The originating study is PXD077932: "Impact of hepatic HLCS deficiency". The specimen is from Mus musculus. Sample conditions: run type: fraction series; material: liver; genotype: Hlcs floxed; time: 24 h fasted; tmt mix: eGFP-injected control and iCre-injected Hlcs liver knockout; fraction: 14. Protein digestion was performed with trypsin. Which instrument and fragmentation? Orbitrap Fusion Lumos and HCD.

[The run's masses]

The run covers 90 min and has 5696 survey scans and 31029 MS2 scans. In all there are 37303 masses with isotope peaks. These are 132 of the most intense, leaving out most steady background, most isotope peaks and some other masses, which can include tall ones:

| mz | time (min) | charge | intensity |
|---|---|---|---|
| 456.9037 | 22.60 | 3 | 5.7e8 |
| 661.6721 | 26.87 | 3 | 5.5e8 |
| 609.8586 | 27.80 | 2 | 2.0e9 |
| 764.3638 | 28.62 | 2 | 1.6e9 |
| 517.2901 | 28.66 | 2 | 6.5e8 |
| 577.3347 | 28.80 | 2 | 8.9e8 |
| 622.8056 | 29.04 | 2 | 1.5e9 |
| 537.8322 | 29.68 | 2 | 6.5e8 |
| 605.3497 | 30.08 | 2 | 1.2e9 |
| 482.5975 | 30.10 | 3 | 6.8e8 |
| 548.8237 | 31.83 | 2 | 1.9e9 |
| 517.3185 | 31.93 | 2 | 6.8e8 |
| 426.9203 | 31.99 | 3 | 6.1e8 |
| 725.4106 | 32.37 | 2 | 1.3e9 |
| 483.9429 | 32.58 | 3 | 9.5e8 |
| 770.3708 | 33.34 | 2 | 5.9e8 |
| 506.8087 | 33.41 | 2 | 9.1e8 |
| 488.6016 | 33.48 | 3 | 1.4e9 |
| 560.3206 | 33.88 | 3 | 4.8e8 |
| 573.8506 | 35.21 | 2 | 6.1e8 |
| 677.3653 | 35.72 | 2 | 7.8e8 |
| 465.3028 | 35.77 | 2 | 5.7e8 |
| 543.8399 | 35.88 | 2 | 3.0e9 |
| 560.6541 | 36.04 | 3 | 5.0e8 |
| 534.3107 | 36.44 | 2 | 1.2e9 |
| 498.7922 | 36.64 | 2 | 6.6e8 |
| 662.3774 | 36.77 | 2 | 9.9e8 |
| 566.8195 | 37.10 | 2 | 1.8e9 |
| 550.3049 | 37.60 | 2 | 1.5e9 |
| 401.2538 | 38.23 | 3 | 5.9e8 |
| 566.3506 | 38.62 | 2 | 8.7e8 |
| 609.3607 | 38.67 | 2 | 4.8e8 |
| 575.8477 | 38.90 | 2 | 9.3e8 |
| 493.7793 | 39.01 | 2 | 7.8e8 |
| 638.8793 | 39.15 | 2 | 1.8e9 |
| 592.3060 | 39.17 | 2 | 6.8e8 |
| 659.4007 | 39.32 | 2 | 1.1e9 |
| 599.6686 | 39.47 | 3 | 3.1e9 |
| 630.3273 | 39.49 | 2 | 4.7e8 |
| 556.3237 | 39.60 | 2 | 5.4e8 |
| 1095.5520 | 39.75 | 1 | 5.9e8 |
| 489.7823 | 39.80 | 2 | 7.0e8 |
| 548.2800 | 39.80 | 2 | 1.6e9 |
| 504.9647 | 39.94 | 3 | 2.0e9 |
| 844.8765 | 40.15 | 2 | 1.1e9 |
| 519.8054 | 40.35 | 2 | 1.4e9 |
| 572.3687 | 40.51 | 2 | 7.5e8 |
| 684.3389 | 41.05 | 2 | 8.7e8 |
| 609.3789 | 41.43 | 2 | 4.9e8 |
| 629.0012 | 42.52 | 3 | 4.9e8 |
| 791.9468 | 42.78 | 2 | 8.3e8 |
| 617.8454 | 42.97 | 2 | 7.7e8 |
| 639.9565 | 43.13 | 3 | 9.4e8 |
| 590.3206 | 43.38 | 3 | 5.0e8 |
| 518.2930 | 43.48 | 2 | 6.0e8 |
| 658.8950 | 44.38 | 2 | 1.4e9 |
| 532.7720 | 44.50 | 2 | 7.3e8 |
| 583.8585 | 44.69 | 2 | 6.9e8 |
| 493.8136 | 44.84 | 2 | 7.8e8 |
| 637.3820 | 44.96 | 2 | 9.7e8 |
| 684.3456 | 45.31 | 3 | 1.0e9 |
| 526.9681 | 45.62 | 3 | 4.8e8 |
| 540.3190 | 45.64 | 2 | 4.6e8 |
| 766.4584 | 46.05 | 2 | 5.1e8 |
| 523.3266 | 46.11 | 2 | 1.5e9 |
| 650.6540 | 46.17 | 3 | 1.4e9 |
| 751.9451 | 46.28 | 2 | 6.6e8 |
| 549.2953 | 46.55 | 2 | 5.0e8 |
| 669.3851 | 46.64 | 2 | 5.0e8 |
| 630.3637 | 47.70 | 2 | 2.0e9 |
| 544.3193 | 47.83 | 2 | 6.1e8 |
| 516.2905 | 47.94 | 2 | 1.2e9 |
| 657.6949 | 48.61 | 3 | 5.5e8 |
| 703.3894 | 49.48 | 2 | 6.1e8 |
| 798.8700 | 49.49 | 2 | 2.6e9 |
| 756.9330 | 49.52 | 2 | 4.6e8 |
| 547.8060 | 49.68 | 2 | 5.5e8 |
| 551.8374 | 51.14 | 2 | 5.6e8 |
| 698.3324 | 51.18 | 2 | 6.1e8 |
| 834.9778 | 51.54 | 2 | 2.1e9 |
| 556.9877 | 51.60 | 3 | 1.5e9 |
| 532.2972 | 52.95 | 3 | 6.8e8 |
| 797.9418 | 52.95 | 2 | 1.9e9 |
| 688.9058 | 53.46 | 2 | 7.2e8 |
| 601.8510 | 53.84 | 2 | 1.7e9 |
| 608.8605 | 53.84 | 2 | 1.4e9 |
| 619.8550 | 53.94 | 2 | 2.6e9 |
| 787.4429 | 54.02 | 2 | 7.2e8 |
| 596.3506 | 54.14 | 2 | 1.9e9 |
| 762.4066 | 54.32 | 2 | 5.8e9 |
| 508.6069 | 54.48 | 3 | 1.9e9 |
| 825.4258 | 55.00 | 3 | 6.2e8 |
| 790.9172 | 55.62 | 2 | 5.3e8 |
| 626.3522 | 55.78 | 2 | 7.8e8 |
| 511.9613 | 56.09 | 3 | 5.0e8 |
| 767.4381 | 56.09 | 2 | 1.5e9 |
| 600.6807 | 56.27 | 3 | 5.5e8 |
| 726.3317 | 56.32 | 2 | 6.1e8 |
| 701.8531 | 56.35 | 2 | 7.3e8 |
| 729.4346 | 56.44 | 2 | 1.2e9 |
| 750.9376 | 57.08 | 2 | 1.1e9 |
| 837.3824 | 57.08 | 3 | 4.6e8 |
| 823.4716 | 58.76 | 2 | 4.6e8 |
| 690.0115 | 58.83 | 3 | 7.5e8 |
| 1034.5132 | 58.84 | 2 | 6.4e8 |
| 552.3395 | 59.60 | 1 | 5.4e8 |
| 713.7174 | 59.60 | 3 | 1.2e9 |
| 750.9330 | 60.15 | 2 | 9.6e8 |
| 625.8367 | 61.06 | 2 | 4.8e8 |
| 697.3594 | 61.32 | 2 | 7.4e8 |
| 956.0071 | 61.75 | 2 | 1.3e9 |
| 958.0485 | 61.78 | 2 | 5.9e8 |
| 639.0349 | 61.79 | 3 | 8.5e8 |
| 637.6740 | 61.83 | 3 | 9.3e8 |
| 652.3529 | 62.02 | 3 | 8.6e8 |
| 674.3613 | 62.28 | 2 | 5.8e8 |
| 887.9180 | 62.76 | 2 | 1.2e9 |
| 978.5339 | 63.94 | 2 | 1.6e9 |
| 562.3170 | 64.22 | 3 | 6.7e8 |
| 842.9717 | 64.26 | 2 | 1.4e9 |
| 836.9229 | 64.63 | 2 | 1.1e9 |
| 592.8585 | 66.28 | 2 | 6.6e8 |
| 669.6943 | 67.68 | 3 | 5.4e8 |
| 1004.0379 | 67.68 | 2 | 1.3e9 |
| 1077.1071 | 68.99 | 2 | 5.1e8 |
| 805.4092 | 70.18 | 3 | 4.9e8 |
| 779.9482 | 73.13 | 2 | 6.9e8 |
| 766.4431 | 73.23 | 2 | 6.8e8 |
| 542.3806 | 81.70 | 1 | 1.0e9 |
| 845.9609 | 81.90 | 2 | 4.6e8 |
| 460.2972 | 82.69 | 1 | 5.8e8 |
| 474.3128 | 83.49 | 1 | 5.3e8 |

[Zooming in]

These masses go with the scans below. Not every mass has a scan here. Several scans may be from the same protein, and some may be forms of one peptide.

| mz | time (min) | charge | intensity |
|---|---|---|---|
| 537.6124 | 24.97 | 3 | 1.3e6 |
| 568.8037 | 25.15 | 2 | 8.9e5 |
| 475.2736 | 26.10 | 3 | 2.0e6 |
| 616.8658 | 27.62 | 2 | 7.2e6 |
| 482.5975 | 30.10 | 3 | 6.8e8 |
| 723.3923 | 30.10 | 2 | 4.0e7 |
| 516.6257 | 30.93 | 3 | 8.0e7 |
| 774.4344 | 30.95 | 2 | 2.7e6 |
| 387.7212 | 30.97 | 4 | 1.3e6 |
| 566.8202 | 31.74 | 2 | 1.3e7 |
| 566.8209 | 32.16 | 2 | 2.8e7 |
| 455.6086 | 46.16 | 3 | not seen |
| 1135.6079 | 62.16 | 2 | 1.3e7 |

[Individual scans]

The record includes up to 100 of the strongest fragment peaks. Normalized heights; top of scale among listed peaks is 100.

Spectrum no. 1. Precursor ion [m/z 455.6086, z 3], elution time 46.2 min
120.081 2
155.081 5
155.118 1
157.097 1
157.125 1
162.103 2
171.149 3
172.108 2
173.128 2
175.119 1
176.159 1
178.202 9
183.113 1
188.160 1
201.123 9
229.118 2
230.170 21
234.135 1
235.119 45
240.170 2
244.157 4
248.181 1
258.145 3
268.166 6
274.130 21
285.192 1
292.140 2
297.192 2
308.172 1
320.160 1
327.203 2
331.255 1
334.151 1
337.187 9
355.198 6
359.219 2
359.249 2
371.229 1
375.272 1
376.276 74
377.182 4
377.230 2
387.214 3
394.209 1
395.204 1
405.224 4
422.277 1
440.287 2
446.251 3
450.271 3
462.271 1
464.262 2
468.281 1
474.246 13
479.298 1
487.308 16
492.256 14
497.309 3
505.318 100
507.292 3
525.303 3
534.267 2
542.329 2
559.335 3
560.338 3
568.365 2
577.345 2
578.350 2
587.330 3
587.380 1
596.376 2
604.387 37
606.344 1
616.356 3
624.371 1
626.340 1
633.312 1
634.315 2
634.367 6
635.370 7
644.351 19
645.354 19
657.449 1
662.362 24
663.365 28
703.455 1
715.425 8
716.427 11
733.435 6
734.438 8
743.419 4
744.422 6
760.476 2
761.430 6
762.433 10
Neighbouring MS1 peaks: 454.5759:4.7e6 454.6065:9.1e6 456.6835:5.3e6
Putative IDs:
1. HPGLSIGVVEK[TMT6plex] (prob. 99%)
From: L-2-hydroxyglutarate dehydrogenase, mitochondrial (L2hgdh, Q91YP0)
Fragment assignments: PG internal (155.081), GV internal (157.097), LS-CO internal (173.128), LS-H2O internal (183.113), LS internal (201.123), VE internal (229.118), cleaved tag (230.170), b2 (235.119), y2-H2O(2+) (244.157), GLS internal (258.145), PGL internal (268.166), b3-H2O (274.130), b3 (292.140), PGLS internal (355.198), y1-NH3 (359.249), GLSI internal (371.229), y1 (376.276), a4 (377.230), b4-H2O (387.214), b4 (405.224), a5 (464.262), PGLSI internal (468.281), b5-H2O (474.246), y2-H2O (487.308), b5 (492.256), y2 (505.318), PGLSIG internal (525.303), b6-H2O (587.330), y3 (604.387), a7 (634.367), b7-H2O (644.351), b7 (662.362), y4 (703.455), a8 (733.435), b8-H2O (743.419), y5 (760.476), b8 (761.430)

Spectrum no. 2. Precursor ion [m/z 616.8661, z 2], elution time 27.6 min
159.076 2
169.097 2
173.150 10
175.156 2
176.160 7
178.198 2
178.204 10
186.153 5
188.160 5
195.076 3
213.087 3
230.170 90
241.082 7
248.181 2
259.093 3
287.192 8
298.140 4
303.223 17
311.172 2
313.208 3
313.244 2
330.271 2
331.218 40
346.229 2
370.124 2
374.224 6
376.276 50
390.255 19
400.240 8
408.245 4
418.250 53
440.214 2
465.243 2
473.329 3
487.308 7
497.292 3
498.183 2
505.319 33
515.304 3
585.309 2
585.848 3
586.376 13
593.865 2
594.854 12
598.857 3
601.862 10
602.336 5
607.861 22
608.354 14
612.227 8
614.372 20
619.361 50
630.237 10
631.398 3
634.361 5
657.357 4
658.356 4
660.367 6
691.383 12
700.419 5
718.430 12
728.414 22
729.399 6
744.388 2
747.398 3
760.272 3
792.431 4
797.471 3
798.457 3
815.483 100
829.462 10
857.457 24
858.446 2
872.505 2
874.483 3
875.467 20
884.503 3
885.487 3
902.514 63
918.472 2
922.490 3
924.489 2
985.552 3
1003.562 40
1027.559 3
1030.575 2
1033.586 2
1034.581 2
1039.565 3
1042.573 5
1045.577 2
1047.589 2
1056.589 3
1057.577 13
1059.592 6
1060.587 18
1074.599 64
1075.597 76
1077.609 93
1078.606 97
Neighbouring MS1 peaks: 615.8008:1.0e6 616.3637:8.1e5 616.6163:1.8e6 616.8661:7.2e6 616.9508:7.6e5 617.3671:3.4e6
Putative IDs:
1. [TMT6plex]-TSPVNEK[TMT6plex] (prob. 99%)
From: Angiotensinogen (Agt, P11859)
Fragment assignments: cleaved tag (230.170), a1 (303.223), PVN internal (311.172), b1 (331.218), y1 (376.276), a2 (390.255), b2-H2O (400.240), y5(2+) (408.245), b2 (418.250), PVNE internal (440.214), a3 (487.308), b3-H2O (497.292), y2 (505.319), b3 (515.304), a4 (586.376), y3-NH3 (602.336), prec-H2O(2+) (607.861), prec-NH3(2+) (608.354), b4 (614.372), y3 (619.361), y4-H2O (700.419), y4 (718.430), b5 (728.414), y5-H2O (797.471), y5-NH3 (798.457), y5 (815.483), a6 (829.462), b6 (857.457), y6-H2O (884.503), y6-NH3 (885.487), y6 (902.514)

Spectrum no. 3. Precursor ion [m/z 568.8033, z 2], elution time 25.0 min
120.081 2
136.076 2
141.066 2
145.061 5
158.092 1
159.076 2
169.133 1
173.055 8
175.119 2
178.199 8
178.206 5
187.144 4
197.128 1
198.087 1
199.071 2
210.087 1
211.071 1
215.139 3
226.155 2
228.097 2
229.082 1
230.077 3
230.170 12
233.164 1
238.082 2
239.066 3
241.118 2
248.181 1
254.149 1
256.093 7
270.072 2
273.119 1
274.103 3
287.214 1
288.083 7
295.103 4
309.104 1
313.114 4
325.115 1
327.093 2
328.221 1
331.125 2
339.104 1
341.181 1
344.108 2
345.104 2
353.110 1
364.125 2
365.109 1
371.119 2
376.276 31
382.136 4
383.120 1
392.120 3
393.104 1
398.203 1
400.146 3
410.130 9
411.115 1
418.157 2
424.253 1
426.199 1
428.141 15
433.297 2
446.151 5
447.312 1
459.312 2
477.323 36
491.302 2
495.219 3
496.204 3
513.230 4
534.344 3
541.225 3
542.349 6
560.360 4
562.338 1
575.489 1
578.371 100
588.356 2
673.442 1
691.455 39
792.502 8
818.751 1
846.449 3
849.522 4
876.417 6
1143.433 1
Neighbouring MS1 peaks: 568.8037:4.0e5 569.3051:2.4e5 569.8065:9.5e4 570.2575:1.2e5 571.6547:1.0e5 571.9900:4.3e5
Putative IDs:
1. DGDGTITTK[TMT6plex] (prob. 99%)
From: Calmodulin-1 (Calm1, P0DP26)
Fragment assignments: GT-H2O internal (141.066), a2 (145.061), GT internal (159.076), b2 (173.055), TI-CO internal (187.144), TI-H2O internal (197.128), TI internal (215.139), GDG internal (230.077), cleaved tag (230.170), DGT-H2O internal (256.093), b3-H2O (270.072), DGT internal (274.103), b3 (288.083), b4-H2O (327.093), GDGT internal (331.125), b4 (345.104), y1 (376.276), a5 (418.157), b5-H2O (428.141), b5 (446.151), y2-H2O (459.312), y2 (477.323), b6-H2O (541.225), y3-H2O (560.360), y3 (578.371), y4-H2O (673.442), y4 (691.455), y5 (792.502), y6 (849.522)

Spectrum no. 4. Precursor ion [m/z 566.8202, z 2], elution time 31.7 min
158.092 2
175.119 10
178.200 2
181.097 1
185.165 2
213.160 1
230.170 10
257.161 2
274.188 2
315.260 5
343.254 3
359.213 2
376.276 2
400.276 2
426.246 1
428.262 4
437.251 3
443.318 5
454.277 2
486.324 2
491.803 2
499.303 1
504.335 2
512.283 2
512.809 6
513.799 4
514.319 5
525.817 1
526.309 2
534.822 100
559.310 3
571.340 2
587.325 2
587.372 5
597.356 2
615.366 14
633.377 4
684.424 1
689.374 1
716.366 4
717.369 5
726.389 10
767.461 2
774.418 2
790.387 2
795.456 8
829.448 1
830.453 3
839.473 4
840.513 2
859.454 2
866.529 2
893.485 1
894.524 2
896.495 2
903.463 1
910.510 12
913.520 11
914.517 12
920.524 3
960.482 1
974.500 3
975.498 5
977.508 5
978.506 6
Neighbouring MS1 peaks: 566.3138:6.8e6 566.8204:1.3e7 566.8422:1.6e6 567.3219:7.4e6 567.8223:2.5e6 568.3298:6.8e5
Putative IDs:
1. [TMT6plex]-IGNTPM[Oxidation]VR (prob. 99%)
From: Cystathionine beta-synthase (Cbs, Q91WT9)
Fragment assignments: y1-NH3 (158.092), y1 (175.119), cleaved tag (230.170), y2-NH3 (257.161), y2 (274.188), a1 (315.260), b1 (343.254), b2 (400.276), y4-CH4SO (454.277), a3 (486.324), b3 (514.319), prec-CH4SO(2+) (534.822), a4 (587.372), b4-H2O (597.356), b4 (615.366), y7-CH4SO (726.389), y7 (790.387), b6-CH4SO (795.456), b6 (859.454), b7-CH4SO (894.524)

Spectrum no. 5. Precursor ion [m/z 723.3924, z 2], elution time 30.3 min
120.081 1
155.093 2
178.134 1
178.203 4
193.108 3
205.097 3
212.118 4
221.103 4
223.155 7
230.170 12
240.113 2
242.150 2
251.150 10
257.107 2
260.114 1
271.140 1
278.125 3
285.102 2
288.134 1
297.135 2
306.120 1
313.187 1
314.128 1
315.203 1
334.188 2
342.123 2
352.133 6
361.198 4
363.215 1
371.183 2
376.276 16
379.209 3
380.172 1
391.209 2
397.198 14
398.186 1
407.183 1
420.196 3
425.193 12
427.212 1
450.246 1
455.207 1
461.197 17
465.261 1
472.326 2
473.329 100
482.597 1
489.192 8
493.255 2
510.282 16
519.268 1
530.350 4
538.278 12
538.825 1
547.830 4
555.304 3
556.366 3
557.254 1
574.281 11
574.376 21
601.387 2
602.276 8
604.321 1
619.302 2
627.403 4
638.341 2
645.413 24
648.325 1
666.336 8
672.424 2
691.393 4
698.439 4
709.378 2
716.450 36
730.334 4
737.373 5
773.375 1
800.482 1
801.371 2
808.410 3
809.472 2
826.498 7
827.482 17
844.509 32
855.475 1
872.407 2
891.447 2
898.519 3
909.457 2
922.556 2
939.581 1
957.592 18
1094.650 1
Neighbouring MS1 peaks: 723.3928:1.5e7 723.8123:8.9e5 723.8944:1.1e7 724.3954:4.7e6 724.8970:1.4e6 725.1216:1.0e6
Putative IDs:
1. FGM[Oxidation]HLQAATPK[TMT6plex] (prob. 99%)
From: Ornithine transcarbamylase, mitochondrial (Otc, P11725)
Fragment assignments: immonium F (120.081), b2 (205.097), HL-CO internal (223.155), cleaved tag (230.170), LQ internal (242.150), HL internal (251.150), M[Oxidation]H-CO internal (257.107), QAA internal (271.140), M[Oxidation]H internal (285.102), b3-CH4SO (288.134), LQA internal (313.187), GM[Oxidation]H internal (342.123), b3 (352.133), y1 (376.276), HLQ internal (379.209), M[Oxidation]HL internal (398.186), b4-CH4SO (425.193), HLQA internal (450.246), GM[Oxidation]HL internal (455.207), a4 (461.197), y2 (473.329), b4 (489.192), b5-CH4SO (538.278), y8-H2O(2+) (538.825), y8(2+) (547.830), y3-H2O (556.366), a5 (574.281), y3 (574.376), b5 (602.276), y4-H2O (627.403), y4 (645.413), b6-CH4SO (666.336), prec-CH4SO(2+) (691.393), y5-H2O (698.439), y5 (716.450), b6 (730.334), b7-CH4SO (737.373), a7 (773.375), b7 (801.371), b8-CH4SO (808.410), y6-H2O (826.498), y6-NH3 (827.482), y6 (844.509), b8 (872.407), b9-CH4SO (909.457), y7-H2O (939.581), y7 (957.592), y8 (1094.650)

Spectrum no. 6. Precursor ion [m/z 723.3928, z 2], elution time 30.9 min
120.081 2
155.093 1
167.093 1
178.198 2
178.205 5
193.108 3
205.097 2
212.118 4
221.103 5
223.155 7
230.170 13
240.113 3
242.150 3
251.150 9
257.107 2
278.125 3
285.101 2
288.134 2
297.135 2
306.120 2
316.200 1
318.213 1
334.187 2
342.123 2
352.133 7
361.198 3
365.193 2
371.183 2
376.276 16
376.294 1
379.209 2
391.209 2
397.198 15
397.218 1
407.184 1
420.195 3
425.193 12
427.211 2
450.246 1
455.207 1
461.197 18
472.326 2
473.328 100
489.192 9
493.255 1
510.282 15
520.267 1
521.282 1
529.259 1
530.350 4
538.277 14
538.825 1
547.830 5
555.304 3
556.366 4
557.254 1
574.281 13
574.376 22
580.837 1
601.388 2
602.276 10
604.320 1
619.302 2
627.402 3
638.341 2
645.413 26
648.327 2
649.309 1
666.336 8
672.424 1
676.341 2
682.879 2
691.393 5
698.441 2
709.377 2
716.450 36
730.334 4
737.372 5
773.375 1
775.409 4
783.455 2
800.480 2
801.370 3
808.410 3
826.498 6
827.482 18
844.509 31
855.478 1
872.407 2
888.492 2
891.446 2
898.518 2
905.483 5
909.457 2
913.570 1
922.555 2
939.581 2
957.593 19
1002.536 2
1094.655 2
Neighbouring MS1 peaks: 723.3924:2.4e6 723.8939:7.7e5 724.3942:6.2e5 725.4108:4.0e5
The same precursor as scan 5. The peaks in common include scan 5's y2, y3, y4, y5, y6, y7, y8 and y8(2+).
Putative IDs:
1. FGM[Oxidation]HLQAATPK[TMT6plex] (prob. 99%)
From: Ornithine transcarbamylase, mitochondrial (Otc, P11725)
Fragment assignments: immonium F (120.081), b2 (205.097), HL-CO internal (223.155), cleaved tag (230.170), LQ internal (242.150), HL internal (251.150), M[Oxidation]H-CO internal (257.107), M[Oxidation]H internal (285.101), b3-CH4SO (288.134), GM[Oxidation]H internal (342.123), b3 (352.133), y1 (376.276), HLQ internal (379.209), b4-CH4SO (425.193), HLQA internal (450.246), GM[Oxidation]HL internal (455.207), a4 (461.197), y2 (473.328), b4 (489.192), b5-CH4SO (538.277), y8-H2O(2+) (538.825), y8(2+) (547.830), y3-H2O (556.366), a5 (574.281), y3 (574.376), b5 (602.276), y4-H2O (627.402), y4 (645.413), b6-CH4SO (666.336), prec-CH4SO(2+) (691.393), y5-H2O (698.441), y5 (716.450), b6 (730.334), b7-CH4SO (737.372), a7 (773.375), b7 (801.370), b8-CH4SO (808.410), y6-H2O (826.498), y6-NH3 (827.482), y6 (844.509), b8 (872.407), b9-CH4SO (909.457), y7-H2O (939.581), y7 (957.593), y8 (1094.655)

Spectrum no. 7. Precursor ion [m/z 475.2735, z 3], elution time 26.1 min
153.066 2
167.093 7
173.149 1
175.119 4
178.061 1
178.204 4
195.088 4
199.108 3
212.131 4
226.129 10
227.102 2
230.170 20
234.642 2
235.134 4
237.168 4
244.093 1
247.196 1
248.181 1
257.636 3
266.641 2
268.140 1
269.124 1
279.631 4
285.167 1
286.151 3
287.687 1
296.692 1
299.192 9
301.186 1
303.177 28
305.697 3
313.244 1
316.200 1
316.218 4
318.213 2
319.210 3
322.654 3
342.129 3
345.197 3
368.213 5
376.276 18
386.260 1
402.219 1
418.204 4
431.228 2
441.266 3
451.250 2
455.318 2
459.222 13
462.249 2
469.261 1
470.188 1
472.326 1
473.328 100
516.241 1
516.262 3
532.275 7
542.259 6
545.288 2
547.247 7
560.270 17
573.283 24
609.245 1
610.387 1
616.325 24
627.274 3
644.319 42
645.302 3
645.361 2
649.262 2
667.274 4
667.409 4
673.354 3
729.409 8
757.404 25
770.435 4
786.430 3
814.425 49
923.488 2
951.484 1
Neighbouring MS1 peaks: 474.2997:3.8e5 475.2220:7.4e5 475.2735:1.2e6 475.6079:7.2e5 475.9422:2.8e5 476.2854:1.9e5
Putative IDs:
1. [TMT6plex]-DGGGGALGHPK[TMT6plex] (prob. 99%)
From: NADH dehydrogenase [ubiquinone] iron-sulfur protein 6, mitochondrial (Ndufs6, P52503)
Fragment assignments: GH-CO internal (167.093), GH internal (195.088), cleaved tag (230.170), y2(2+) (237.168), y3(2+) (305.697), b1 (345.197), y1 (376.276), b2 (402.219), y2-H2O (455.318), y2 (473.328), b4 (516.262), a5 (545.288), b5 (573.283), y3 (610.387), a6 (616.325), b6 (644.319), y4 (667.409), a7 (729.409), b7 (757.404), a8 (786.430), b8 (814.425), a9 (923.488), b9 (951.484)

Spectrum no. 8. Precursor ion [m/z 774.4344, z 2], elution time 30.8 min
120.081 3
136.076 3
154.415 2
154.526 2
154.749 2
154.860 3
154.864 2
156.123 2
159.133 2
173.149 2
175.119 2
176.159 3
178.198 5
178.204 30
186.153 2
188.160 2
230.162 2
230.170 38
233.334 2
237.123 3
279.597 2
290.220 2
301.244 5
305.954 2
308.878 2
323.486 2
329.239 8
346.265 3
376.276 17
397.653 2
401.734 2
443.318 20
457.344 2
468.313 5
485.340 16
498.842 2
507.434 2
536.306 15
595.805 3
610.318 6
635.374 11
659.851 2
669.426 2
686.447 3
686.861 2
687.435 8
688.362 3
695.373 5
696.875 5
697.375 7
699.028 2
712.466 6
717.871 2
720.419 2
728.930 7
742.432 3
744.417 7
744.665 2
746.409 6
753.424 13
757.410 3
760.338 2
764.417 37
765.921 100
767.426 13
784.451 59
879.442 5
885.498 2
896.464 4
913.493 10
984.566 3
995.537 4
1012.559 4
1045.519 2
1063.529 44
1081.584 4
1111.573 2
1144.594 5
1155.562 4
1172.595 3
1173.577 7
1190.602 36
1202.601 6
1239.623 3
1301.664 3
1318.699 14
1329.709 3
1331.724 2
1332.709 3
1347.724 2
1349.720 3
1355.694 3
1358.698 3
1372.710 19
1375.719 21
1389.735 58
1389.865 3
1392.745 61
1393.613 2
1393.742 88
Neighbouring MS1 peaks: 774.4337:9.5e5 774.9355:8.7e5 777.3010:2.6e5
Putative IDs:
1. [TMT6plex]-VRPSDEVC[Carbamidomethyl]K[TMT6plex] (prob. 99%)
From: Cystathionine beta-synthase (Cbs, Q91WT9)
Fragment assignments: cleaved tag (230.170), a1 (301.244), b1 (329.239), y1 (376.276), a2 (457.344), b2-NH3 (468.313), b2 (485.340), y2 (536.306), y8(2+) (610.318), y3 (635.374), b4 (669.426), y4-H2O (746.409), y4 (764.417), prec-NH3(2+) (765.921), b5-NH3 (767.426), b5 (784.451), y5 (879.442), a6 (885.498), b6-NH3 (896.464), b6 (913.493), a7 (984.566), b7-NH3 (995.537), b7 (1012.559), y7-H2O (1045.519), y7 (1063.529), a8 (1144.594), b8-NH3 (1155.562), b8 (1172.595), y8-NH3 (1202.601)

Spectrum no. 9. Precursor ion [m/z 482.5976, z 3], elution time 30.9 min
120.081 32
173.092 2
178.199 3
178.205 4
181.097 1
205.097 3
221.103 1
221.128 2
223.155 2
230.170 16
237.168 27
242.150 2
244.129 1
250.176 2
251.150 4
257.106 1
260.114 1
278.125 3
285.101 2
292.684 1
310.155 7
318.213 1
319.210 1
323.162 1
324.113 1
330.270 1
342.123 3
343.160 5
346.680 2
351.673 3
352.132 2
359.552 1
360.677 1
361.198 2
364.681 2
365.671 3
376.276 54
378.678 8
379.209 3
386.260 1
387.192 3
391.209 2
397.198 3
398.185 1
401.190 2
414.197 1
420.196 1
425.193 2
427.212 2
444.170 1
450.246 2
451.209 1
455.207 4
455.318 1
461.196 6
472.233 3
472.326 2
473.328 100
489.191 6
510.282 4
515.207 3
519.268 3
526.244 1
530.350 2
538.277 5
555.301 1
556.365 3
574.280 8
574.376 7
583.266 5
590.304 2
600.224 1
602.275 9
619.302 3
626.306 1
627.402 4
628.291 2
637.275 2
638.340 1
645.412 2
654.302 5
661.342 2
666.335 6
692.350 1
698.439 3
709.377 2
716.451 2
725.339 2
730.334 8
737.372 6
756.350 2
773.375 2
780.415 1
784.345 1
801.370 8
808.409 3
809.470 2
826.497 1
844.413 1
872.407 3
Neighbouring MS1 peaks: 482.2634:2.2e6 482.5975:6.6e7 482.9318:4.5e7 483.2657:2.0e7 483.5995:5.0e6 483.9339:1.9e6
Same neutral mass as scan 6, at another charge and at about the same time. Recurring here: scan 6's b6, b7, b8, y1, y2, y3, y4 and y5.
Putative IDs:
1. FGM[Oxidation]HLQAATPK[TMT6plex] (prob. 98%)
From: Ornithine transcarbamylase, mitochondrial (Otc, P11725)
Fragment assignments: immonium F (120.081), AT internal (173.092), b2 (205.097), HL-CO internal (223.155), cleaved tag (230.170), y2(2+) (237.168), LQ internal (242.150), AAT internal (244.129), HL internal (251.150), M[Oxidation]H-CO internal (257.106), M[Oxidation]H internal (285.101), GM[Oxidation]H internal (342.123), b3 (352.132), b6(2+) (365.671), y1 (376.276), HLQ internal (379.209), M[Oxidation]HL internal (398.185), b7(2+) (401.190), b4-CH4SO (425.193), HLQA internal (450.246), GM[Oxidation]HL internal (455.207), y2-H2O (455.318), a4 (461.196), y2 (473.328), b4 (489.191), M[Oxidation]HLQ internal (526.244), b5-CH4SO (538.277), y3-H2O (556.365), a5 (574.280), y3 (574.376), b5 (602.275), y4-H2O (627.402), y4 (645.412), b6-CH4SO (666.335), y5-H2O (698.439), y5 (716.451), b6 (730.334), b7-CH4SO (737.372), a7 (773.375), b7-NH3 (784.345), b7 (801.370), b8-CH4SO (808.409), y6-H2O (826.497), a8 (844.413), b8 (872.407)

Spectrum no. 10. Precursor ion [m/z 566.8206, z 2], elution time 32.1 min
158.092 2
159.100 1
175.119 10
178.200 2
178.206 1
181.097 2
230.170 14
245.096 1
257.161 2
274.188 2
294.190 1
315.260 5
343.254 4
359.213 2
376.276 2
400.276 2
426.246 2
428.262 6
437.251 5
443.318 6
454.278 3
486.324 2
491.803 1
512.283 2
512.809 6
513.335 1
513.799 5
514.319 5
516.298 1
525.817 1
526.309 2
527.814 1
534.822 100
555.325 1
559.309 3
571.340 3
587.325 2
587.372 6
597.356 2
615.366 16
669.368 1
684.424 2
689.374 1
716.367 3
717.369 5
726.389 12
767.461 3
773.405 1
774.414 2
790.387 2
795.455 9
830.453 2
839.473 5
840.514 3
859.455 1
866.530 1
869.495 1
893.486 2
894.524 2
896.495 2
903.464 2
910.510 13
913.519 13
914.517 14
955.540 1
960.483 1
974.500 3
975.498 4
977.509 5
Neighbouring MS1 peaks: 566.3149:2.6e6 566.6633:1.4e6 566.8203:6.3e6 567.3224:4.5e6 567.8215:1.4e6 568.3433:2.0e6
Same precursor as scan 4 and at about the same time. The peaks in common include scan 4's b1, b2, b3, b4, b6, y1, y2 and y7.
Putative IDs:
1. [TMT6plex]-IGNTPM[Oxidation]VR (prob. 99%)
From: Cystathionine beta-synthase (Cbs, Q91WT9)
Fragment assignments: y1-NH3 (158.092), y1 (175.119), cleaved tag (230.170), y2-NH3 (257.161), y2 (274.188), a1 (315.260), b1 (343.254), b2 (400.276), y4-CH4SO (454.278), a3 (486.324), b3 (514.319), prec-CH4SO(2+) (534.822), y5-CH4SO (555.325), a4 (587.372), b4-H2O (597.356), b4 (615.366), y6-CH4SO (669.368), y7-CH4SO (726.389), y7 (790.387), b6-CH4SO (795.455), b6 (859.455), b7-CH4SO (894.524)

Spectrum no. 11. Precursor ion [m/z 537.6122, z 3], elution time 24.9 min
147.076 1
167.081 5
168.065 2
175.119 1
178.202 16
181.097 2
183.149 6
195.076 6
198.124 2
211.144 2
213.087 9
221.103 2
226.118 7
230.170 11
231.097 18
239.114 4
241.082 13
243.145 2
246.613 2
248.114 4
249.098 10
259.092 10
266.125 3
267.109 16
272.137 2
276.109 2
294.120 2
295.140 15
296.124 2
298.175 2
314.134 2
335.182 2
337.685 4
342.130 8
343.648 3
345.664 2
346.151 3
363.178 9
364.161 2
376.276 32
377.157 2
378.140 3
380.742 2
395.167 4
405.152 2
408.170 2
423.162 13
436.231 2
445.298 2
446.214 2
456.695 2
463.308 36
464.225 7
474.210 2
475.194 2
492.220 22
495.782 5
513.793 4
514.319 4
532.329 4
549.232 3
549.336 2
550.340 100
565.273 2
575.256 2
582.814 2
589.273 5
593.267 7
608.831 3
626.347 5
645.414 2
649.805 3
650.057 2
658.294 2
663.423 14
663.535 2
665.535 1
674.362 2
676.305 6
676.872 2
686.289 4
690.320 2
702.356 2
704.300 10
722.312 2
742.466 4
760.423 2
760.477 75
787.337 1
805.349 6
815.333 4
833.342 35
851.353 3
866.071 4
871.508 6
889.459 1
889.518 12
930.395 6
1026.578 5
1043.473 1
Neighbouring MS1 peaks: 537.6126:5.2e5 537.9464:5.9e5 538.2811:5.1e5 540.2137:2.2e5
Putative IDs:
1. EETPQHEPLSSK[TMT6plex] (prob. 99%)
From: tRNA-splicing endonuclease subunit Sen2 (Tsen2, Q6P7W5)
Fragment assignments: PL-CO internal (183.149), PQ-CO internal (198.124), PL internal (211.144), PQ internal (226.118), cleaved tag (230.170), a2 (231.097), HE-CO internal (239.114), b2-H2O (241.082), HE-H2O internal (249.098), b2 (259.092), QH internal (266.125), HE internal (267.109), PLS internal (298.175), b3-H2O (342.130), HEP-H2O internal (346.151), PQH internal (363.178), HEP internal (364.161), y1 (376.276), QHE-H2O internal (377.157), y5(2+) (380.742), QHE internal (395.167), y2-H2O (445.298), y2 (463.308), TPQH internal (464.225), PQHE internal (492.220), y7(2+) (513.793), y3-H2O (532.329), y3 (550.340), PQHEP internal (589.273), y9(2+) (626.347), y4-H2O (645.414), y4 (663.423), y10(2+) (676.872), PQHEPL internal (702.356), b6-H2O (704.300), b6 (722.312), y5-H2O (742.466), y5 (760.477), b7-H2O (833.342), b7 (851.353), y6-H2O (871.508), y6 (889.518), b8-H2O (930.395), y7 (1026.578), b9-H2O (1043.473)

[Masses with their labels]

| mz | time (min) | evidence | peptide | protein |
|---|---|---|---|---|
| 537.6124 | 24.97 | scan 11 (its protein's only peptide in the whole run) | EETPQHEPLSSK[TMT6plex] | Tsen2 (rests on one peptide) |
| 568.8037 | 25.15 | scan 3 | DGDGTITTK[TMT6plex] | Calm1 |
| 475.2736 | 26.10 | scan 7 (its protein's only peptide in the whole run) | [TMT6plex]-DGGGGALGHPK[TMT6plex] | Ndufs6 (rests on one peptide) |
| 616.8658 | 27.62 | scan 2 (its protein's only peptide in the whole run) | [TMT6plex]-TSPVNEK[TMT6plex] | Agt (rests on one peptide) |
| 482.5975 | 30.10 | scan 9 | FGM[Oxidation]HLQAATPK[TMT6plex] | Otc |
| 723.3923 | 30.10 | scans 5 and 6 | FGM[Oxidation]HLQAATPK[TMT6plex] | Otc |
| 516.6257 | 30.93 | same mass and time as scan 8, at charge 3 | [TMT6plex]-VRPSDEVC[Carbamidomethyl]K[TMT6plex] | Cbs |
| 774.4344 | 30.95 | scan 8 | [TMT6plex]-VRPSDEVC[Carbamidomethyl]K[TMT6plex] | Cbs |
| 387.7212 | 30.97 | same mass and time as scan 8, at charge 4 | [TMT6plex]-VRPSDEVC[Carbamidomethyl]K[TMT6plex] | Cbs |
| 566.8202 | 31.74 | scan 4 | [TMT6plex]-IGNTPM[Oxidation]VR | Cbs |
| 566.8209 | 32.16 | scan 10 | [TMT6plex]-IGNTPM[Oxidation]VR | Cbs |
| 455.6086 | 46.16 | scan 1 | HPGLSIGVVEK[TMT6plex] | L2hgdh |
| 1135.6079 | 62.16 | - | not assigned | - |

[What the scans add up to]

- Scans 4, 8 and 10: 2 peptides of Cystathionine beta-synthase (Cbs, Q91WT9). These scans cover residues 81-88 and 469-477 of its 561 residues.